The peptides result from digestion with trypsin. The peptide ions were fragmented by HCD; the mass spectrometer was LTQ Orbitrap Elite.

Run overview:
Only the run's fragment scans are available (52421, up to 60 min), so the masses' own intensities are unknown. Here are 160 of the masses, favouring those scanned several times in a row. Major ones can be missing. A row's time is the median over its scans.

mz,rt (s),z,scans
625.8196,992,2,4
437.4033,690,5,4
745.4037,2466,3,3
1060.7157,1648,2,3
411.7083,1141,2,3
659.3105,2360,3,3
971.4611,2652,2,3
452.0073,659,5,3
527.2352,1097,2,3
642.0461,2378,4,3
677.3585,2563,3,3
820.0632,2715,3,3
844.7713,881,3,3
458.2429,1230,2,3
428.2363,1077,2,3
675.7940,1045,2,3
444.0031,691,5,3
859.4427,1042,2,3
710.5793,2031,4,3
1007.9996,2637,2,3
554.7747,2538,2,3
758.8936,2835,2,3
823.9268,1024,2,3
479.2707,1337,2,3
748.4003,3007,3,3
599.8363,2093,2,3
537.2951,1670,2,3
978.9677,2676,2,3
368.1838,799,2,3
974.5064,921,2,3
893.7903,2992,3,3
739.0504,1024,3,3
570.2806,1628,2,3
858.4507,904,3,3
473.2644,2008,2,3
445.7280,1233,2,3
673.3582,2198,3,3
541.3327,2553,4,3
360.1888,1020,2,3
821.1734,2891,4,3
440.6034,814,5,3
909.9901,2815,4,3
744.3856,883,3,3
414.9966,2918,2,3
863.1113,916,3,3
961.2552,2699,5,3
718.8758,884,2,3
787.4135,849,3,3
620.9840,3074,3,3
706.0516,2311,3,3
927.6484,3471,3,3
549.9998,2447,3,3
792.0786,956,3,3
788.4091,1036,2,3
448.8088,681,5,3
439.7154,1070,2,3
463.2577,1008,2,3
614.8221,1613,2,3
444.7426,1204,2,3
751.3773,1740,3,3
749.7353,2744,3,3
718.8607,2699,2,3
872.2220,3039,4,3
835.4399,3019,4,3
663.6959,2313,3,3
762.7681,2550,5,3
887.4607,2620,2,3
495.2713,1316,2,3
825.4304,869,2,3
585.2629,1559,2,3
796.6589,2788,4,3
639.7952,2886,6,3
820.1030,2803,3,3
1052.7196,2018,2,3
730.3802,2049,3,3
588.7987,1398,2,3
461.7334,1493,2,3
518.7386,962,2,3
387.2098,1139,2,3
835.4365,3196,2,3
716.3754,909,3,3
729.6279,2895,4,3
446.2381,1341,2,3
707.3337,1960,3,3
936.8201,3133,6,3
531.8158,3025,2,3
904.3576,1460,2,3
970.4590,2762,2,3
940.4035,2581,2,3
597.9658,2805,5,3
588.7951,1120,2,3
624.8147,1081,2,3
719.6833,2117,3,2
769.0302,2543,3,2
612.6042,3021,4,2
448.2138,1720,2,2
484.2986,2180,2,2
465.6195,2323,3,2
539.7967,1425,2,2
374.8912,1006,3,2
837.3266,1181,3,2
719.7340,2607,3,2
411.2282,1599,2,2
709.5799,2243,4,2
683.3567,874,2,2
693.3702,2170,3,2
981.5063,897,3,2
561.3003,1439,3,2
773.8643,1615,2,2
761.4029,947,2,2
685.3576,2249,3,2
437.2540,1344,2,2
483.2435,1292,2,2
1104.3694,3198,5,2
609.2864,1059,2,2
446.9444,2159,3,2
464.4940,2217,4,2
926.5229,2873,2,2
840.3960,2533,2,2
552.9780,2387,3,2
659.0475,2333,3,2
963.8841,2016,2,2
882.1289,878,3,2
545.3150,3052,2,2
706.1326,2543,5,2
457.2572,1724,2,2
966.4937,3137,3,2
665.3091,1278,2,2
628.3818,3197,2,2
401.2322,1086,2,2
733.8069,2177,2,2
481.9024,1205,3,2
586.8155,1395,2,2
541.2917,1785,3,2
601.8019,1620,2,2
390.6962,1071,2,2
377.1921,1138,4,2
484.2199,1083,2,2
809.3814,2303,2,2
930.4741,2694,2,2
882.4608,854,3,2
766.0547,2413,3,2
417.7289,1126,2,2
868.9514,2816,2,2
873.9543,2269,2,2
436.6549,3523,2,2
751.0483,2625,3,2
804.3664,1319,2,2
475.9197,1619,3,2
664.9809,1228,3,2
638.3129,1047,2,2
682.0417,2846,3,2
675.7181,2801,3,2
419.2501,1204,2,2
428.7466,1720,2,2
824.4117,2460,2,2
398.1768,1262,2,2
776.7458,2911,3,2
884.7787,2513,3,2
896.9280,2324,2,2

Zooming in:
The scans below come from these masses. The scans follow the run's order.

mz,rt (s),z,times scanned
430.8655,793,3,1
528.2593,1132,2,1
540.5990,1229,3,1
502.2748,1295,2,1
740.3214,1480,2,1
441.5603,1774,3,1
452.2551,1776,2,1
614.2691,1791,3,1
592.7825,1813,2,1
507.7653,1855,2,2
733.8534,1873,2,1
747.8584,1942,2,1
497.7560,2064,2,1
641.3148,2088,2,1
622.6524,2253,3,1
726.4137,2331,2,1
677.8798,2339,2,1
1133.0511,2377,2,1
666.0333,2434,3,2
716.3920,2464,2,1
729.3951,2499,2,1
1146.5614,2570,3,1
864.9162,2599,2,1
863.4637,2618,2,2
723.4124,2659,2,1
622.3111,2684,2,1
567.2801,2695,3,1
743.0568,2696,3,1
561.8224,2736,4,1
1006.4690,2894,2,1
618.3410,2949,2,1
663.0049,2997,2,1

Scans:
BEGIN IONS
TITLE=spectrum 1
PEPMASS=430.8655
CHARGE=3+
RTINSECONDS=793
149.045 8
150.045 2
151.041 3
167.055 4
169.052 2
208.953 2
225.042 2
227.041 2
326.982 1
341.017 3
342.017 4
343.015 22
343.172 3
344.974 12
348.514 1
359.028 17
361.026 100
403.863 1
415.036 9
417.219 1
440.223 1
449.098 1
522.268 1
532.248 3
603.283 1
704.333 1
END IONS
Matched peaks: y(3) +NQR (417.219); y(4) +D (532.248); y(5) +A (603.283); y(6) +T (704.333); b(3) +RGE (343.172); b(4) +P (440.223)
Best match: RGEPM[Oxidation]TADNQR (confidence 0.90)

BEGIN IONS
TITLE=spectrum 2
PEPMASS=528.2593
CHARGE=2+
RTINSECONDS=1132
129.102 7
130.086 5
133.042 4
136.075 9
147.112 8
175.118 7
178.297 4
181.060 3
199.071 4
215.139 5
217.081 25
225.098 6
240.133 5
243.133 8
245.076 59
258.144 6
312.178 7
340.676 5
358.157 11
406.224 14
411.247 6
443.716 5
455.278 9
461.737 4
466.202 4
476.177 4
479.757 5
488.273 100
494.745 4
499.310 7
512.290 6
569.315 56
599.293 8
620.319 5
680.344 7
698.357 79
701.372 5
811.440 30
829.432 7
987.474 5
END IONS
Matched peaks: y(1) +R (175.118); y(2) +H (312.178); y(3) +V (411.247); y(4) +T (512.290); y(5) +G (569.315); y(6) +E (698.357); y(7) +I (811.440); y(7)(2+) (406.224); b(2) +DE (245.076); b(3) +I (358.157); y(6)-H2O (680.344); y(6)-H2O(2+) (340.676); y(8)-H2O(2+) (461.737); a(2) (217.081); EI-CO internal (215.139); GTV-H2O internal (240.133); EI internal (243.133); GTV internal (258.144)
Best match: DEIEGTVHR (confidence 0.99)

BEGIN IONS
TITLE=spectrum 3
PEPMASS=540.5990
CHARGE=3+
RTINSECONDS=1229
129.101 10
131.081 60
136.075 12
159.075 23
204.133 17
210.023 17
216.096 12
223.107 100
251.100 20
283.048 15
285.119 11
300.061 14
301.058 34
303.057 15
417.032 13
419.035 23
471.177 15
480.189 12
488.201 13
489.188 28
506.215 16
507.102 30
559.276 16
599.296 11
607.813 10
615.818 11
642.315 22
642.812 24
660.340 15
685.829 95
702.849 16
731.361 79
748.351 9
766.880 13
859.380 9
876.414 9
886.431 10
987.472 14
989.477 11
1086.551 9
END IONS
Matched peaks: y(2) +GK (204.133); y(7) (748.351); y(8) +Q (876.414); y(9) +I (989.477); y(10)(2+) +Q (559.276); y(11)(2+) +I (615.818); y(13)(2+) +SS (702.849); y(14)(2+) +G (731.361); y(15)(2+) +A (766.880); b(2) +SA (159.075); b(3) +G (216.096); y(1)-H2O (129.101); y(8)-NH3 (859.380); b(4)-H2O (285.119); b(13)-H2O(2+) (642.315); b(13)-NH3(2+) (642.812); a(2) (131.081); KDED internal (488.201)
Best match: SAGSSIQIQGKDEDGK (confidence 0.99)

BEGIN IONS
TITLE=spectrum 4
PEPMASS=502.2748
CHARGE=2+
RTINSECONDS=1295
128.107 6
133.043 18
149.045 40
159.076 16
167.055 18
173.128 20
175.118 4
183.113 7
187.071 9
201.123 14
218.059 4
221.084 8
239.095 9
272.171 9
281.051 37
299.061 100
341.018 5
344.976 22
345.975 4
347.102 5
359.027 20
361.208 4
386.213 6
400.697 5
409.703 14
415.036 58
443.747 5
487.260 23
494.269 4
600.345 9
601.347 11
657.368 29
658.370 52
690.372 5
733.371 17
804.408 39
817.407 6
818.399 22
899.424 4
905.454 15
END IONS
Matched peaks: y(3) +VDK (361.208); y(7) (733.371); y(8) +A (804.408)
Best match: VVAGTDVVDK at M+1 (confidence 0.65)

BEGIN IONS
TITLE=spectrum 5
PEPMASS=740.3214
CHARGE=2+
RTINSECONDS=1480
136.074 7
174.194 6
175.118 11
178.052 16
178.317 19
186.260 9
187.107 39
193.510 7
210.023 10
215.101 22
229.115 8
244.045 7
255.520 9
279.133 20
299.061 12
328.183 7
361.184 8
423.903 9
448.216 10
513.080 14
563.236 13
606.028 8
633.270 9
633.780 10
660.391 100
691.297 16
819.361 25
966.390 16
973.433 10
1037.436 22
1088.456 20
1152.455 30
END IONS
Matched peaks: y(1) +R (175.118); y(3) +GE (361.184); y(4) +S (448.216); y(5) +D (563.236); y(6) +Q (691.297); y(7) +Q (819.361); y(8) +M[Oxidation] (966.390); y(9) +A (1037.436); y(10) +D (1152.455); y(11)(2+) +L (633.270); b(2) +DV (215.101); b(3) +L (328.183); y(9)-CH4SO (973.433); y(10)-CH4SO (1088.456); a(2) (187.107); LD internal (229.115)
Best match: DVLDAM[Oxidation]QQDSGER (confidence 0.99)

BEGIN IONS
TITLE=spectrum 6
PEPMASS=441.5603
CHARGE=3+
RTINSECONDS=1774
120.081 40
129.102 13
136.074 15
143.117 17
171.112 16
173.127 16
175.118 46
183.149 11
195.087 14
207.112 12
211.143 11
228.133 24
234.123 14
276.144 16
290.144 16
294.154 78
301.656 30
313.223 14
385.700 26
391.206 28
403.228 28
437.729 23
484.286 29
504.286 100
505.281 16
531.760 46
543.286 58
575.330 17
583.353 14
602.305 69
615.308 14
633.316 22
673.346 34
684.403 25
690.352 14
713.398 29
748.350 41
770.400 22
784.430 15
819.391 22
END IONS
Matched peaks: y(1) +R (175.118); y(2) +D (290.144); y(3) +L (403.228); y(5) +ET (633.316); y(6) +D (748.350); b(2) +HG (195.087); b(3) +V (294.154); b(4) +P (391.206); b(5) +L (504.286); b(6) +A (575.330); b(7) +D (690.352); b(8) +E (819.391); y(5)-H2O (615.308); b(3)-H2O (276.144); PL-CO internal (183.149); PL internal (211.143)
Best match: HGVPLADETLDR (confidence 0.99)

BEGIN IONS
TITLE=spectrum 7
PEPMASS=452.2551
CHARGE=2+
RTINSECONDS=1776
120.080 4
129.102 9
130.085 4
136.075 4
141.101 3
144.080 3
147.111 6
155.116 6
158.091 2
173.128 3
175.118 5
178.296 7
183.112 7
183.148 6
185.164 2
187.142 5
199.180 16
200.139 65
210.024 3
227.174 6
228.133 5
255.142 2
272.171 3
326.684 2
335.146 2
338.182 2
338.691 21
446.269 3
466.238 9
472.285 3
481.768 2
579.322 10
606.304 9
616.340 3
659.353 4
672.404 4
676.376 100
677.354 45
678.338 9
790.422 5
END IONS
Matched peaks: y(1) +R (175.118); y(2) +Y (338.182); y(3) +Q (466.238); y(4) +L (579.322); y(5) +P (676.376); y(5)(2+) (338.691); b(2) +NI (228.133); y(1)-NH3 (158.091); y(5)-NH3 (659.353); a(2) (200.139); immonium Y (136.075)
Best match: NIPLQYR (confidence 0.85)

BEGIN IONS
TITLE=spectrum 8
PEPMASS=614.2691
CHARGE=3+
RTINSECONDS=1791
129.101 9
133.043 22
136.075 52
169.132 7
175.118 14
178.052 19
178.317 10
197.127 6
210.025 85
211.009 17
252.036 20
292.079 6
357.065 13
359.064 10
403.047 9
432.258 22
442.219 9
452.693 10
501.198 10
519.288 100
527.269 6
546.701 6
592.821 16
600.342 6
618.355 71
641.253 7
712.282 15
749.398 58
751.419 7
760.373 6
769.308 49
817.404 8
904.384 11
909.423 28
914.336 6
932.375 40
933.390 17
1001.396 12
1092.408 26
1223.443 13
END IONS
Matched peaks: y(1) +R (175.118); y(4) +SAV (432.258); y(5) +S (519.288); y(6) +V (618.355); y(7) +M (749.398); y(8) +C[Carbamidomethyl] (909.423); b(6) (641.253); b(7) +A (712.282); b(8) +G (769.308); b(9) +Y (932.375); b(10) +C[Carbamidomethyl] (1092.408); b(10)(2+) (546.701); b(11) +M (1223.443); y(6)-H2O (600.342); C[Carbamidomethyl]M internal (292.079); immonium C(cam) (133.043); immonium Y (136.075)
Best match: TGHTDEAGYC[Carbamidomethyl]MVSSAVR (confidence 0.99)

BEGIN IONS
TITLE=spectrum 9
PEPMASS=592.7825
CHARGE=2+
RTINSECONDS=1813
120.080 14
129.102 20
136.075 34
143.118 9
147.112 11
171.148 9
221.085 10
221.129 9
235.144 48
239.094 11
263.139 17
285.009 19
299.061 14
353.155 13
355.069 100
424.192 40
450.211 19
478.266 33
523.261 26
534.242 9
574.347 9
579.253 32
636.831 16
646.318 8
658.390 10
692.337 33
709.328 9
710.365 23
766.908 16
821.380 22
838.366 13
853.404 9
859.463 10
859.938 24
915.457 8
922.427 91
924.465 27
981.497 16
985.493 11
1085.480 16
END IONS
Matched peaks: y(4) (450.211); y(5) +E (579.253); y(6) +I (692.337); y(7) +E (821.380); y(8) +T (922.427); y(9) +Y (1085.480); b(2) +VY (263.139); y(9)-H2O(2+) (534.242); a(2) (235.144); immonium Y (136.075)
Best match: VYTEIEGMSR (confidence 0.99)

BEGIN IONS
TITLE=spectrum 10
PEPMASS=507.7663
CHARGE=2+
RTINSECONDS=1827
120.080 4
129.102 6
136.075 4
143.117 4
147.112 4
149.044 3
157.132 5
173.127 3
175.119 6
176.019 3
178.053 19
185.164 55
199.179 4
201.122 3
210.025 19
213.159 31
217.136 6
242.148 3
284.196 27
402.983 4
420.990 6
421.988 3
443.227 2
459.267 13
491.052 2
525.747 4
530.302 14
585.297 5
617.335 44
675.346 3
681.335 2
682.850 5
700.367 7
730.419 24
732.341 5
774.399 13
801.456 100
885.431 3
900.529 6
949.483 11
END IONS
Matched peaks: none
Best match: unidentified
Some peaks fit a peptide that may have been co-isolated: LVALSAGVQR/2 at m/z 507.31, with y(1) (175.119); b(2) (213.159); b(3) (284.196); y(4) (459.267); y(5) (530.302); y(6) (617.335); y(7) (730.419); y(8) (801.456); y(9) (900.529)

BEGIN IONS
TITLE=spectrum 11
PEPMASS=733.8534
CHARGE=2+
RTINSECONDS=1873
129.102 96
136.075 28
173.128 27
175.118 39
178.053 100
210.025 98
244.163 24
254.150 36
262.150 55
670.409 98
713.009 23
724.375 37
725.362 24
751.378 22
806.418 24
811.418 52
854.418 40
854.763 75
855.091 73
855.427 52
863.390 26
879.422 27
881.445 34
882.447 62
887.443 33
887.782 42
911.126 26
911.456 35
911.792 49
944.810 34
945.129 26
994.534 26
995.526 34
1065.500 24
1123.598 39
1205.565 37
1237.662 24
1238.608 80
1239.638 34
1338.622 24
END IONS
Matched peaks: y(1) +R (175.118); y(2) +S (262.150); y(6) (751.378); y(7) +Q (879.422); y(8) +W (1065.500); y(11) +GDT (1338.622); b(7) (863.390); b(10) +VQD (1205.565)
Best match: KGDTWQFVQDSR (confidence 0.90)

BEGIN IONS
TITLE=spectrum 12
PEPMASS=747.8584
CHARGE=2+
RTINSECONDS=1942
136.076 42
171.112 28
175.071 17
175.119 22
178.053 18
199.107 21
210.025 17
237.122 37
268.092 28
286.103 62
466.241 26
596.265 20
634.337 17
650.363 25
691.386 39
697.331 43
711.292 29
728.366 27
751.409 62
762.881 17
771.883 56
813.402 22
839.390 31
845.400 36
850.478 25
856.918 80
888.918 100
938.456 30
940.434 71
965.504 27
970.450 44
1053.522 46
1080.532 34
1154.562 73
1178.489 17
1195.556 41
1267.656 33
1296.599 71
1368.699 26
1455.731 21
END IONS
Matched peaks: y(1) +R (175.119); y(3) +YQ (466.241); y(5) +AI (650.363); y(6) +T (751.409); y(7) +V (850.478); y(8) +D (965.504); y(9) +D (1080.532); y(10) +D (1195.556); y(11) +T (1296.599); y(12)(2+) +P (697.331); b(2) +TP (199.107); a(2) (171.112); immonium Y (136.076)
Best match: TPTDDDVTAIYQR (confidence 0.99)

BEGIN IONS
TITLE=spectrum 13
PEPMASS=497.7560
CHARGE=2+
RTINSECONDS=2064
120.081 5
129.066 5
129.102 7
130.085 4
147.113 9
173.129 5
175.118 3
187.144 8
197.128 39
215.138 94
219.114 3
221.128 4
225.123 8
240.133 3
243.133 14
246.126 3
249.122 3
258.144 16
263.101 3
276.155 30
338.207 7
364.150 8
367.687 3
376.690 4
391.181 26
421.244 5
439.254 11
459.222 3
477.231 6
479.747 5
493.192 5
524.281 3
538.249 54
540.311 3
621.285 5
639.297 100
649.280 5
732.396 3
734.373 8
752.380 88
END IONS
Matched peaks: y(1) +K (147.113); y(2) +E (276.155); y(3) +D (391.181); y(4) +F (538.249); y(5) +T (639.297); y(6) +L (752.380); y(6)(2+) (376.690); b(2) +EI (243.133); y(1)-H2O (129.102); y(1)-NH3 (130.085); y(2)-H2O (258.144); y(5)-H2O (621.285); y(6)-H2O (734.373); y(6)-H2O(2+) (367.687); b(2)-H2O (225.123); b(3)-H2O (338.207); b(4)-H2O (439.254); a(2) (215.138); TF-CO internal (221.128); TF internal (249.122); FD internal (263.101); TFD internal (364.150); LTFD internal (477.231); TFDE internal (493.192); immonium F (120.081)
Best match: EILTFDEK (confidence 0.99)

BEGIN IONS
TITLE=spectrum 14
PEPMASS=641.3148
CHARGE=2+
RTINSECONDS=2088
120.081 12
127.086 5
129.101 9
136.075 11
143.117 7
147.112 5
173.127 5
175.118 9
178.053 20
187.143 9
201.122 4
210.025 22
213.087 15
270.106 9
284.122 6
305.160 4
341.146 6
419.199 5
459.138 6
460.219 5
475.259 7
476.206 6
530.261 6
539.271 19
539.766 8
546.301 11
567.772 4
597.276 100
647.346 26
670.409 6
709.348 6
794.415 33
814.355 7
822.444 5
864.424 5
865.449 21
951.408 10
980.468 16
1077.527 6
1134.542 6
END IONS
Matched peaks: y(1) +R (175.118); y(4) +QAT (475.259); y(5) +A (546.301); y(6) +T (647.346); y(7) +F (794.415); y(8) +A (865.449); y(9) +D (980.468); y(10) +P (1077.527); y(10)(2+) (539.271); y(11) +G (1134.542); y(11)(2+) (567.772); y(10)-H2O(2+) (530.261); GPD internal (270.106); PDA internal (284.122); GPDA internal (341.146); immonium F (120.081)
Best match: FGPDAFTAQATR (confidence 0.99)

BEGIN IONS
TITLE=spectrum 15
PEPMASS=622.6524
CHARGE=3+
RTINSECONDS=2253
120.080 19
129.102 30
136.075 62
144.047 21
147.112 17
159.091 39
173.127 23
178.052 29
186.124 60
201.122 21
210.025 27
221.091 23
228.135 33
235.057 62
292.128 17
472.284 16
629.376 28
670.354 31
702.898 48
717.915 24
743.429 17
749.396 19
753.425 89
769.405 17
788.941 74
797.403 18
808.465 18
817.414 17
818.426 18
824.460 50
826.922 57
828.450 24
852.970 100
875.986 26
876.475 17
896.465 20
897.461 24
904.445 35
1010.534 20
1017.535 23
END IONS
Matched peaks: y(1) +K (147.112); y(13)(2+) (769.405); y(14)(2+) +D (826.922); y(1)-H2O (129.102); a(2) (186.124); immonium Y (136.075)
Best match: NVDTELTKDQLLDAYK (confidence 0.60)

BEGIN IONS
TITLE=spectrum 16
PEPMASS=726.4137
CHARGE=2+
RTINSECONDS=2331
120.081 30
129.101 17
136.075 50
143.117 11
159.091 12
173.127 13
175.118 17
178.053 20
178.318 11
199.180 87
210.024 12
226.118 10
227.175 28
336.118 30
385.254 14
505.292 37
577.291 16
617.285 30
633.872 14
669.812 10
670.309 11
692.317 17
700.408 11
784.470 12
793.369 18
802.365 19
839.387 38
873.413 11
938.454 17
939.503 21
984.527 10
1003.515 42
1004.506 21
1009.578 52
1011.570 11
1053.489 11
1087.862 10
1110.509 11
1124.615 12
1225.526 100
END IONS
Matched peaks: y(1) +R (175.118); y(3) +PL (385.254); y(7) (784.470); y(9) +PQ (1009.578); y(9)(2+) (505.292); b(2) +LL (227.175); a(2) (199.180)
Best match: LLTDPQGQLTPLR (confidence 0.99)

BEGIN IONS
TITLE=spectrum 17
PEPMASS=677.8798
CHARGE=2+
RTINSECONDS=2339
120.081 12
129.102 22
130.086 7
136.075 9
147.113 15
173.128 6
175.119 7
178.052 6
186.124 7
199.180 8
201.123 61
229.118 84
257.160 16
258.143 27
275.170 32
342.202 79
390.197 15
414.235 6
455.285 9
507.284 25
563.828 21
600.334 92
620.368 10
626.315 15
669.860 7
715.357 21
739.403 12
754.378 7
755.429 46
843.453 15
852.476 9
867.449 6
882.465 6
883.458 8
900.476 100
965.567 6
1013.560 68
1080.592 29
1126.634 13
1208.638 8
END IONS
Matched peaks: y(1) +K (147.113); y(2) +Q (275.170); y(3) +D (390.197); y(5) +PL (600.334); y(6) +D (715.357); y(7) +K (843.453); y(8) +G (900.476); y(9) +L (1013.560); y(9)(2+) (507.284); y(10) +L (1126.634); y(10)(2+) (563.828); y(11)(2+) +L (620.368); b(2) +DL (229.118); b(3) +L (342.202); b(4) +L (455.285); b(7) +GKD (755.429); b(8) +P (852.476); b(9) +L (965.567); b(10) +D (1080.592); b(11) +Q (1208.638); y(1)-H2O (129.102); y(1)-NH3 (130.086); y(2)-H2O (257.160); y(2)-NH3 (258.143); y(8)-H2O (882.465); y(8)-NH3 (883.458); a(2) (201.123); GK internal (186.124); LGKD internal (414.235)
Best match: DLLLGKDPLDQK (confidence 0.99)

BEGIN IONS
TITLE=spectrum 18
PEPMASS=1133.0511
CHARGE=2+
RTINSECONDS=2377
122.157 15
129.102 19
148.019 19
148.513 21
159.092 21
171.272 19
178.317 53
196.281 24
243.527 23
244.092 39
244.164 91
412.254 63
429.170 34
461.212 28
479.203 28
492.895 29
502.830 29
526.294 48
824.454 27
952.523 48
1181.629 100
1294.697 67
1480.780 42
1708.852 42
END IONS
Matched peaks: y(2) +PK (244.164); y(4) +PA (412.254); y(5) +N (526.294); y(8) +ANL (824.454); y(9) +Q (952.523); y(11) +TQ (1181.629); y(12) +L (1294.697); y(13) +W (1480.780); y(15) +NN (1708.852); b(2) +DQ (244.092); b(4) +NA (429.170); y(1)-H2O (129.102); immonium W (159.092)
Best match: DQNAQNNWLTQQANLNPAPK (confidence 0.99)

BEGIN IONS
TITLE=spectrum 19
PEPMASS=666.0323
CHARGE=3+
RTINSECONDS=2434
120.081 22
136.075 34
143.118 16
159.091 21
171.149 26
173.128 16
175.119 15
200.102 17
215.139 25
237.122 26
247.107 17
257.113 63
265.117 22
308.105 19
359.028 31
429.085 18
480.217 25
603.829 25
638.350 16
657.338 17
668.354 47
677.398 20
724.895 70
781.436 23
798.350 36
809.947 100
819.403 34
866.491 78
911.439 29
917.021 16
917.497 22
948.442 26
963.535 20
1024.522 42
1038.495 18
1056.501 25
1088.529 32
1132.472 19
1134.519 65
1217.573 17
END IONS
Matched peaks: y(1) +R (175.119); y(9) (963.535); y(11)(2+) +SR (603.829); y(12)(2+) +E (668.354); y(13)(2+) +I (724.895); y(14)(2+) +L (781.436); y(15)(2+) +G (809.947); y(16)(2+) +L (866.491); y(17)(2+) +T (917.021); b(2) +YT (265.117); b(2)-H2O (247.107); a(2) (237.122); TL internal (215.139); immonium Y (136.075)
Best match: YTLGLIESRPPLPPGETR (confidence 0.99)

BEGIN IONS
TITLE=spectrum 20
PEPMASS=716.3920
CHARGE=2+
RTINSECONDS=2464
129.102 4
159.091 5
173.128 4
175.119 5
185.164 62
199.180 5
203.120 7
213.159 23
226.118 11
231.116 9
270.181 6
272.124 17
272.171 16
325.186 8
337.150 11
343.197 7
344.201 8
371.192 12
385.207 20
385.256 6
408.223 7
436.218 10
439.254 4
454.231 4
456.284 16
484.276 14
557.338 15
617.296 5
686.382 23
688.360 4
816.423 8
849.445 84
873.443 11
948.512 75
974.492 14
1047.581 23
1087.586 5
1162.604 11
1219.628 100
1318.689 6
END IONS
Matched peaks: y(1) +R (175.119); y(2) +P (272.171); y(3) +L (385.256); y(5) +TA (557.338); y(6) +E (686.382); y(7) +Y (849.445); y(8) +V (948.512); y(9) +V (1047.581); y(10) +D (1162.604); y(11) +G (1219.628); y(12) +V (1318.689); b(2) +LV (213.159); b(3) +G (270.181); b(4) +D (385.207); b(5) +V (484.276); a(2) (185.164); a(5) (456.284); VGD internal (272.124); VGDV internal (371.192)
Best match: LVGDVVYETALPR (confidence 0.99)

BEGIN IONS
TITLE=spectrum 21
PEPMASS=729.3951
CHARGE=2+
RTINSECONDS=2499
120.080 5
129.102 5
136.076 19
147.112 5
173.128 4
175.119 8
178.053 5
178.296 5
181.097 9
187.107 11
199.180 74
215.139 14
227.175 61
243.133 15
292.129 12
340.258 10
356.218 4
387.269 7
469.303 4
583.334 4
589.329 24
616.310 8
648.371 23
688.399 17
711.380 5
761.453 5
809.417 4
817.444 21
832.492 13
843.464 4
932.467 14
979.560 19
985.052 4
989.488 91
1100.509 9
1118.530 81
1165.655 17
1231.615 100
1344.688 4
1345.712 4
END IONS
Matched peaks: y(1) +R (175.119); y(3) +VI (387.269); y(5) +SD (589.329); y(6) +V (688.399); y(7) +E (817.444); y(8) +D (932.467); y(9) +G (989.488); y(10) +E (1118.530); y(11) +L (1231.615); y(11)(2+) (616.310); y(12) +I (1344.688); b(2) +II (227.175); b(3) +L (340.258); b(4) +E (469.303); a(2) (199.180); VS internal (187.107); LE-CO internal (215.139); LE internal (243.133); ILE internal (356.218)
Best match: IILEGDEVSDVIR (confidence 0.99)

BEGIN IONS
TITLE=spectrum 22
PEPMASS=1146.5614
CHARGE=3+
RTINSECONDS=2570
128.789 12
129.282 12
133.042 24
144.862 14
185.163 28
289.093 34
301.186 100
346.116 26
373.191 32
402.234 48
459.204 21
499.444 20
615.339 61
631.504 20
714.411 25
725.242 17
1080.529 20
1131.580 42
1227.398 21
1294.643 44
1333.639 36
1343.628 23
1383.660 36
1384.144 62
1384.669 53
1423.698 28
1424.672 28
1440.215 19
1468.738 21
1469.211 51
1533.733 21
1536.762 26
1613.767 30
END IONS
Matched peaks: y(3) +PGK (301.186); y(4) +T (402.234); y(7) +GGV (615.339); y(8) +V (714.411); y(14) (1423.698); y(26)(2+) (1333.639); y(27)(2+) +T (1384.144); b(3) +VIC[Carbamidomethyl] (373.191); b(28)(2+) (1469.211); a(2) (185.163); C[Carbamidomethyl]Q internal (289.093); C[Carbamidomethyl]QG internal (346.116); immonium C(cam) (133.042)
Best match: VIC[Carbamidomethyl]QGITGSQGSFHTQ[Deamidated]QAIEYGTKMVGGVTPGK (confidence 0.30); alternatively VIC[Carbamidomethyl]QGITGSQGSFHTQQ[Deamidated]AIEYGTKMVGGVTPGK (confidence 0.30); alternatively VIC[Carbamidomethyl]QGITGSQ[Deamidated]GSFHTQQAIEYGTKMVGGVTPGK (confidence 0.25)
Too few site-determining ions to place the modification firmly.

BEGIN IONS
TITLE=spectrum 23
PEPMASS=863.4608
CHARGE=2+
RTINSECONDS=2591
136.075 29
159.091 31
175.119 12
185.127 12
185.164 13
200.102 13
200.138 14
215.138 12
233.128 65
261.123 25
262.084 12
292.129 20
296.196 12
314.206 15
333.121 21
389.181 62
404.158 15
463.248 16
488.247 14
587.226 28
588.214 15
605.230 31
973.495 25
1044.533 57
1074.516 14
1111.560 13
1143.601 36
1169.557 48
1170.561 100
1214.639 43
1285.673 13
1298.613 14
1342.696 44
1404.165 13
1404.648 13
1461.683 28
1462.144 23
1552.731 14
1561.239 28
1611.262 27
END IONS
Matched peaks: y(5) (463.248); y(9) (973.495); y(10) +A (1044.533); y(11) +V (1143.601); y(12) +A (1214.639); y(13) +A (1285.673); y(14) +G (1342.696); b(2) +LA (185.127); y(2)-H2O (200.138); GAA internal (200.102); immonium Y (136.075)
Best match: LAAQGAAVAFTYVSSAAK (confidence 0.90)

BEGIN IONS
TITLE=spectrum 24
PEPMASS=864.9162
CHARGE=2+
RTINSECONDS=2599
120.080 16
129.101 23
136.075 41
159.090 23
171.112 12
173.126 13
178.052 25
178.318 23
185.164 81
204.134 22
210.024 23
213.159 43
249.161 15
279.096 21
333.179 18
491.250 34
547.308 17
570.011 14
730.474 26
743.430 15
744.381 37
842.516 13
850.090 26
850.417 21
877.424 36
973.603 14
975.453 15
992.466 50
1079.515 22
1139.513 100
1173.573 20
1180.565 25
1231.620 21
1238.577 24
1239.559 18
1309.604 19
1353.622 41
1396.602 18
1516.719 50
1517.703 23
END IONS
Matched peaks: y(2) +GK (204.134); y(3) +E (333.179); y(5) +TL (547.308); y(8) +SNE (877.424); y(9) +D (992.466); y(10) +F (1139.513); y(11) +V (1238.577); y(12) +D (1353.622); b(2) +VI (213.159); b(4) +YD (491.250); y(1)-H2O (129.101); a(2) (185.164); YD internal (279.096); immonium F (120.080); immonium Y (136.075)
Best match: VIYDVFDSNETLEGK (confidence 0.99)

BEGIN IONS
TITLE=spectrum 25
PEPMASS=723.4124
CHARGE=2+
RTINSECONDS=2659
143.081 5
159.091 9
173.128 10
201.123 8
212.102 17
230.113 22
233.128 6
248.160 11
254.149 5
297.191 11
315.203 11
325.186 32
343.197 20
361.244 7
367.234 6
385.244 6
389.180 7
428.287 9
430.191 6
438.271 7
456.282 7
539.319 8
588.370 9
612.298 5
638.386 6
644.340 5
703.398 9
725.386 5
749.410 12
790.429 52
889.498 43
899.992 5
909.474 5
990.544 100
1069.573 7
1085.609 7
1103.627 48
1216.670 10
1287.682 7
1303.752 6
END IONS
Matched peaks: y(2) +TK (248.160); y(3) +I (361.244); y(5) +NL (588.370); y(6) +D (703.398); y(7) +S (790.429); y(8) +V (889.498); y(9) +T (990.544); y(10) +L (1103.627); y(12) +SL (1303.752); b(2) +AA (143.081); b(3) +S (230.113); b(4) +L (343.197); b(5) +L (456.282); y(10)-H2O (1085.609); b(3)-H2O (212.102); b(4)-H2O (325.186); b(5)-H2O (438.271); b(6)-H2O (539.319); b(7)-H2O (638.386); a(4) (315.203); a(5) (428.287); SL-CO internal (173.128); SL internal (201.123); ASLL internal (385.244); SDNL internal (430.191)
Best match: AASLLTVSDNLITK (confidence 0.99)

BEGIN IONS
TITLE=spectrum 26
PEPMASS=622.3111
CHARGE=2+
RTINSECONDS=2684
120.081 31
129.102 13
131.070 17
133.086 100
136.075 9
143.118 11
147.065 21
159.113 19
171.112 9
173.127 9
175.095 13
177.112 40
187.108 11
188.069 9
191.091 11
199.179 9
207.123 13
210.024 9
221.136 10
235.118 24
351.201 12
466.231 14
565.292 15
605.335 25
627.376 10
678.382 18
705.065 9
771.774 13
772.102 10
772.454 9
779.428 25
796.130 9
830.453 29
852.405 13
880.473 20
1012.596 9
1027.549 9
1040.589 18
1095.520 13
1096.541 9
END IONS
Matched peaks: y(3) +FGK (351.201); y(4) +D (466.231); y(5) +V (565.292); y(6) +L (678.382); y(7) +T (779.428); y(8) +T (880.473); y(9) +F (1027.549); y(1)-H2O (129.102); y(2)-NH3 (187.108); immonium F (120.081)
Best match: ESFTTLVDFGK (confidence 0.99)

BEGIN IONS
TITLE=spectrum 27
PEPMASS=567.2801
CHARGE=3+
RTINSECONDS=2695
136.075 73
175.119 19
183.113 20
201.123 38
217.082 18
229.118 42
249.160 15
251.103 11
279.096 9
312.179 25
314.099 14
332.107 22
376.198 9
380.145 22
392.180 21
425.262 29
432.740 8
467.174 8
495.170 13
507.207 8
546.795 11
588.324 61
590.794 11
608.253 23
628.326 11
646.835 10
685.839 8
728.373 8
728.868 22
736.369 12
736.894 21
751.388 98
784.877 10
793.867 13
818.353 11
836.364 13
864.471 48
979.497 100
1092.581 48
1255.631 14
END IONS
Matched peaks: y(1) +R (175.119); y(2) +H (312.179); y(3) +L (425.262); y(4) +Y (588.324); y(5) +Y (751.388); y(5)(2+) (376.198); y(6) +I (864.471); y(6)(2+) (432.740); y(7) +D (979.497); y(8) +L (1092.581); y(8)(2+) (546.795); y(9)(2+) +Y (628.326); y(10)(2+) +D (685.839); y(11)(2+) +T (736.369); b(2) +LD (229.118); b(5) +TDY (608.253); b(7) +LD (836.364); y(12)-H2O(2+) (784.877); b(7)-H2O (818.353); a(2) (201.123); DT internal (217.082); DY-CO internal (251.103); DY internal (279.096); DTD-H2O internal (314.099); DTD internal (332.107); TDY internal (380.145); DYL internal (392.180); DTDY internal (495.170); DYLD internal (507.207); immonium Y (136.075)
Best match: LDTDYLDIYYLHR (confidence 0.99)

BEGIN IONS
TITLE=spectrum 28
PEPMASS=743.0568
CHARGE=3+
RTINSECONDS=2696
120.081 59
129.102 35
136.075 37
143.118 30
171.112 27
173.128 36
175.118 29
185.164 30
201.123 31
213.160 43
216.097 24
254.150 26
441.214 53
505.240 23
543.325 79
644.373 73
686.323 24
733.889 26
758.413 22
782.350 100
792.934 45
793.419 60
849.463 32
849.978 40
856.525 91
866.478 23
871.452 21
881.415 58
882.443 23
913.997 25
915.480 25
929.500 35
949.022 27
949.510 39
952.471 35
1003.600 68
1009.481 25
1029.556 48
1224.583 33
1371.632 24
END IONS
Matched peaks: y(1) +R (175.118); y(5) (543.325); y(6) +T (644.373); y(8) +IV (856.525); y(9) +F (1003.600); b(7) (782.350); b(8) +V (881.415); b(8)(2+) (441.214); b(9) +A (952.471); b(10) +G (1009.481); b(10)(2+) (505.240); b(12) +SQ (1224.583); b(13) +F (1371.632); b(13)(2+) (686.323); y(17)-H2O(2+) (849.978); b(17)-H2O(2+) (882.443); VA-CO internal (143.118); VA internal (171.112); VT-CO internal (173.128); IV-CO internal (185.164); VT internal (201.123); IV internal (213.160); SQ internal (216.097); immonium F (120.081)
Best match: HMLEAAEVAGSQFIVTPGITR (confidence 0.90)

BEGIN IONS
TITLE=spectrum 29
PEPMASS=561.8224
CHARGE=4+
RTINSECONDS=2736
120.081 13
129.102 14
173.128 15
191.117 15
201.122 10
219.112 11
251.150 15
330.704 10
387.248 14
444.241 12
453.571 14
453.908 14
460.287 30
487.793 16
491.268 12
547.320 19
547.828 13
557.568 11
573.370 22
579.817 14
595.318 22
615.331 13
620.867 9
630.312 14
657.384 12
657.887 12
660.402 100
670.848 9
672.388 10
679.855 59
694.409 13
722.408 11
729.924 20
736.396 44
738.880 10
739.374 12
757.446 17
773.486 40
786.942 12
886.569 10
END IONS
Matched peaks: y(4) (460.287); y(5) +I (573.370); y(6) +S (660.402); y(6)(2+) (330.704); y(7) +L (773.486); y(7)(2+) (387.248); y(8) +L (886.569); b(2) +HL (251.150); b(10)(2+) (579.817); b(11)(2+) +A (615.331); b(12)(2+) +E (679.855); b(12)(3+) (453.571); b(13)(2+) +L (736.396); b(13)(3+) (491.268); y(1)-H2O (129.102); b(12)-H2O(2+) (670.848); precursor-NH3(4+) (557.568); LS-CO internal (173.128); LS internal (201.122); b(12)(3+) 13C (453.908)
Best match: HLIHSDKDLVAELLSIANKK (confidence 0.90)

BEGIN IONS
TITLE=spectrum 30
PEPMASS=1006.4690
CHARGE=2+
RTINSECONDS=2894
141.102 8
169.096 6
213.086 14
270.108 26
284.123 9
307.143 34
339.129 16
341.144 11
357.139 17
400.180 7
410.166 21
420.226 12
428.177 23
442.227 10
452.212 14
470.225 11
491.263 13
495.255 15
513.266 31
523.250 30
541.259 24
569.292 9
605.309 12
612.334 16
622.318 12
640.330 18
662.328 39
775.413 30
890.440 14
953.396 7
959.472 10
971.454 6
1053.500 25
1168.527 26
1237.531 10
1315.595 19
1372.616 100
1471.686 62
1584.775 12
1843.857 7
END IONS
Matched peaks: y(2) +C[Carbamidomethyl]K (307.143); y(3) +L (420.226); y(4) +A (491.263); y(5) +N (605.309); y(6) +G (662.328); y(7) +I (775.413); y(8) +D (890.440); y(9) +Y (1053.500); y(10) +D (1168.527); y(11) +F (1315.595); y(12) +G (1372.616); y(13) +V (1471.686); y(14) +I (1584.775); y(17) +DGS (1843.857); b(2) +AP (169.096); b(3) +D (284.123); b(4) +G (341.144); b(5) +S (428.177); b(6) +I (541.259); b(7) +V (640.330); b(12) (1237.531); b(5)-H2O (410.166); b(6)-H2O (523.250); b(7)-H2O (622.318); a(2) (141.102); a(5) (400.180); a(6) (513.266); a(7) (612.334); PD internal (213.086); PDG internal (270.108); PDGS internal (357.139); PDGSI internal (470.225); PDGSIV internal (569.292)
Best match: APDGSIVGFDYDIGNALC[Carbamidomethyl]K (confidence 0.99)

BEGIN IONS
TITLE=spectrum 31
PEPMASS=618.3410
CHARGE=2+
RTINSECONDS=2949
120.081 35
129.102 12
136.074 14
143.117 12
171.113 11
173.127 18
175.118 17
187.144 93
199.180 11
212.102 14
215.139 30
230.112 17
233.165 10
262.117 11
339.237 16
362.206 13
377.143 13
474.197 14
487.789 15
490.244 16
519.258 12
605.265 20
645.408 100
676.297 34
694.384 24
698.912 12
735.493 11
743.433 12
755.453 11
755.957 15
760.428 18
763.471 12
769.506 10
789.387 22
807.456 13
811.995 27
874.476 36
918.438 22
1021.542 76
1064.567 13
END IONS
Matched peaks: y(1) +R (175.118); y(5) (645.408); y(6) +D (760.428); y(7) +N (874.476); y(8) +F (1021.542); b(2) +TL (215.139); b(3) +F (362.206); a(2) (187.144); FN internal (262.117); FND internal (377.143); FNDP internal (474.197); immonium F (120.081)
Best match: TLFNDPLFIR (confidence 0.99)

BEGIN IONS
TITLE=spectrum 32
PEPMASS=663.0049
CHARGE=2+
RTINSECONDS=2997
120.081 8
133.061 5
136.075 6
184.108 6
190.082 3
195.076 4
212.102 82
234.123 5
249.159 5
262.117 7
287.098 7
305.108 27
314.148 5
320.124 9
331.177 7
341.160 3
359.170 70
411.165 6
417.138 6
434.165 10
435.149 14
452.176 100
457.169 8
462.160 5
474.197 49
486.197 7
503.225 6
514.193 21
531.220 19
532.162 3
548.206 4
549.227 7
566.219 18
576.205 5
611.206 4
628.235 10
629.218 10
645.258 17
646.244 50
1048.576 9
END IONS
Matched peaks: none
Best match: not identified

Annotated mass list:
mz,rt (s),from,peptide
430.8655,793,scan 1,RGEPM[Oxidation]TADNQR
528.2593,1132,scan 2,DEIEGTVHR
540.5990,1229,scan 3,SAGSSIQIQGKDEDGK
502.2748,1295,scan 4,VVAGTDVVDK at M+1 (uncertain)
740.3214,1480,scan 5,DVLDAM[Oxidation]QQDSGER
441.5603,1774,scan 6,HGVPLADETLDR
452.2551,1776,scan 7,NIPLQYR
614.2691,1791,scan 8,TGHTDEAGYC[Carbamidomethyl]MVSSAVR
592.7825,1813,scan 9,VYTEIEGMSR
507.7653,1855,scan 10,unlabelled
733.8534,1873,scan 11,KGDTWQFVQDSR
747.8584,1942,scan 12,TPTDDDVTAIYQR
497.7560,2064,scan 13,EILTFDEK
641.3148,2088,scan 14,FGPDAFTAQATR
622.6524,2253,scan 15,NVDTELTKDQLLDAYK (uncertain)
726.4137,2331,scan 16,LLTDPQGQLTPLR
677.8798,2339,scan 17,DLLLGKDPLDQK
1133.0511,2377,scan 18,DQNAQNNWLTQQANLNPAPK
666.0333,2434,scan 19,YTLGLIESRPPLPPGETR
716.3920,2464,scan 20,LVGDVVYETALPR
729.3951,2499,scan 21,IILEGDEVSDVIR
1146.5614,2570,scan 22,VIC[Carbamidomethyl]QGITGSQGSFHTQ[Deamidated]QAIEYGTKMVGGVTPGK (only a guess)
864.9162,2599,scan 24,VIYDVFDSNETLEGK
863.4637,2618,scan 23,LAAQGAAVAFTYVSSAAK
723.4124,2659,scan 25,AASLLTVSDNLITK
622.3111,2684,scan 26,ESFTTLVDFGK
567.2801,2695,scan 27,LDTDYLDIYYLHR
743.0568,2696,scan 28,HMLEAAEVAGSQFIVTPGITR
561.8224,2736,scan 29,HLIHSDKDLVAELLSIANKK
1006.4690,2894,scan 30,APDGSIVGFDYDIGNALC[Carbamidomethyl]K
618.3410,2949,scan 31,TLFNDPLFIR
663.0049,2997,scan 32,unlabelled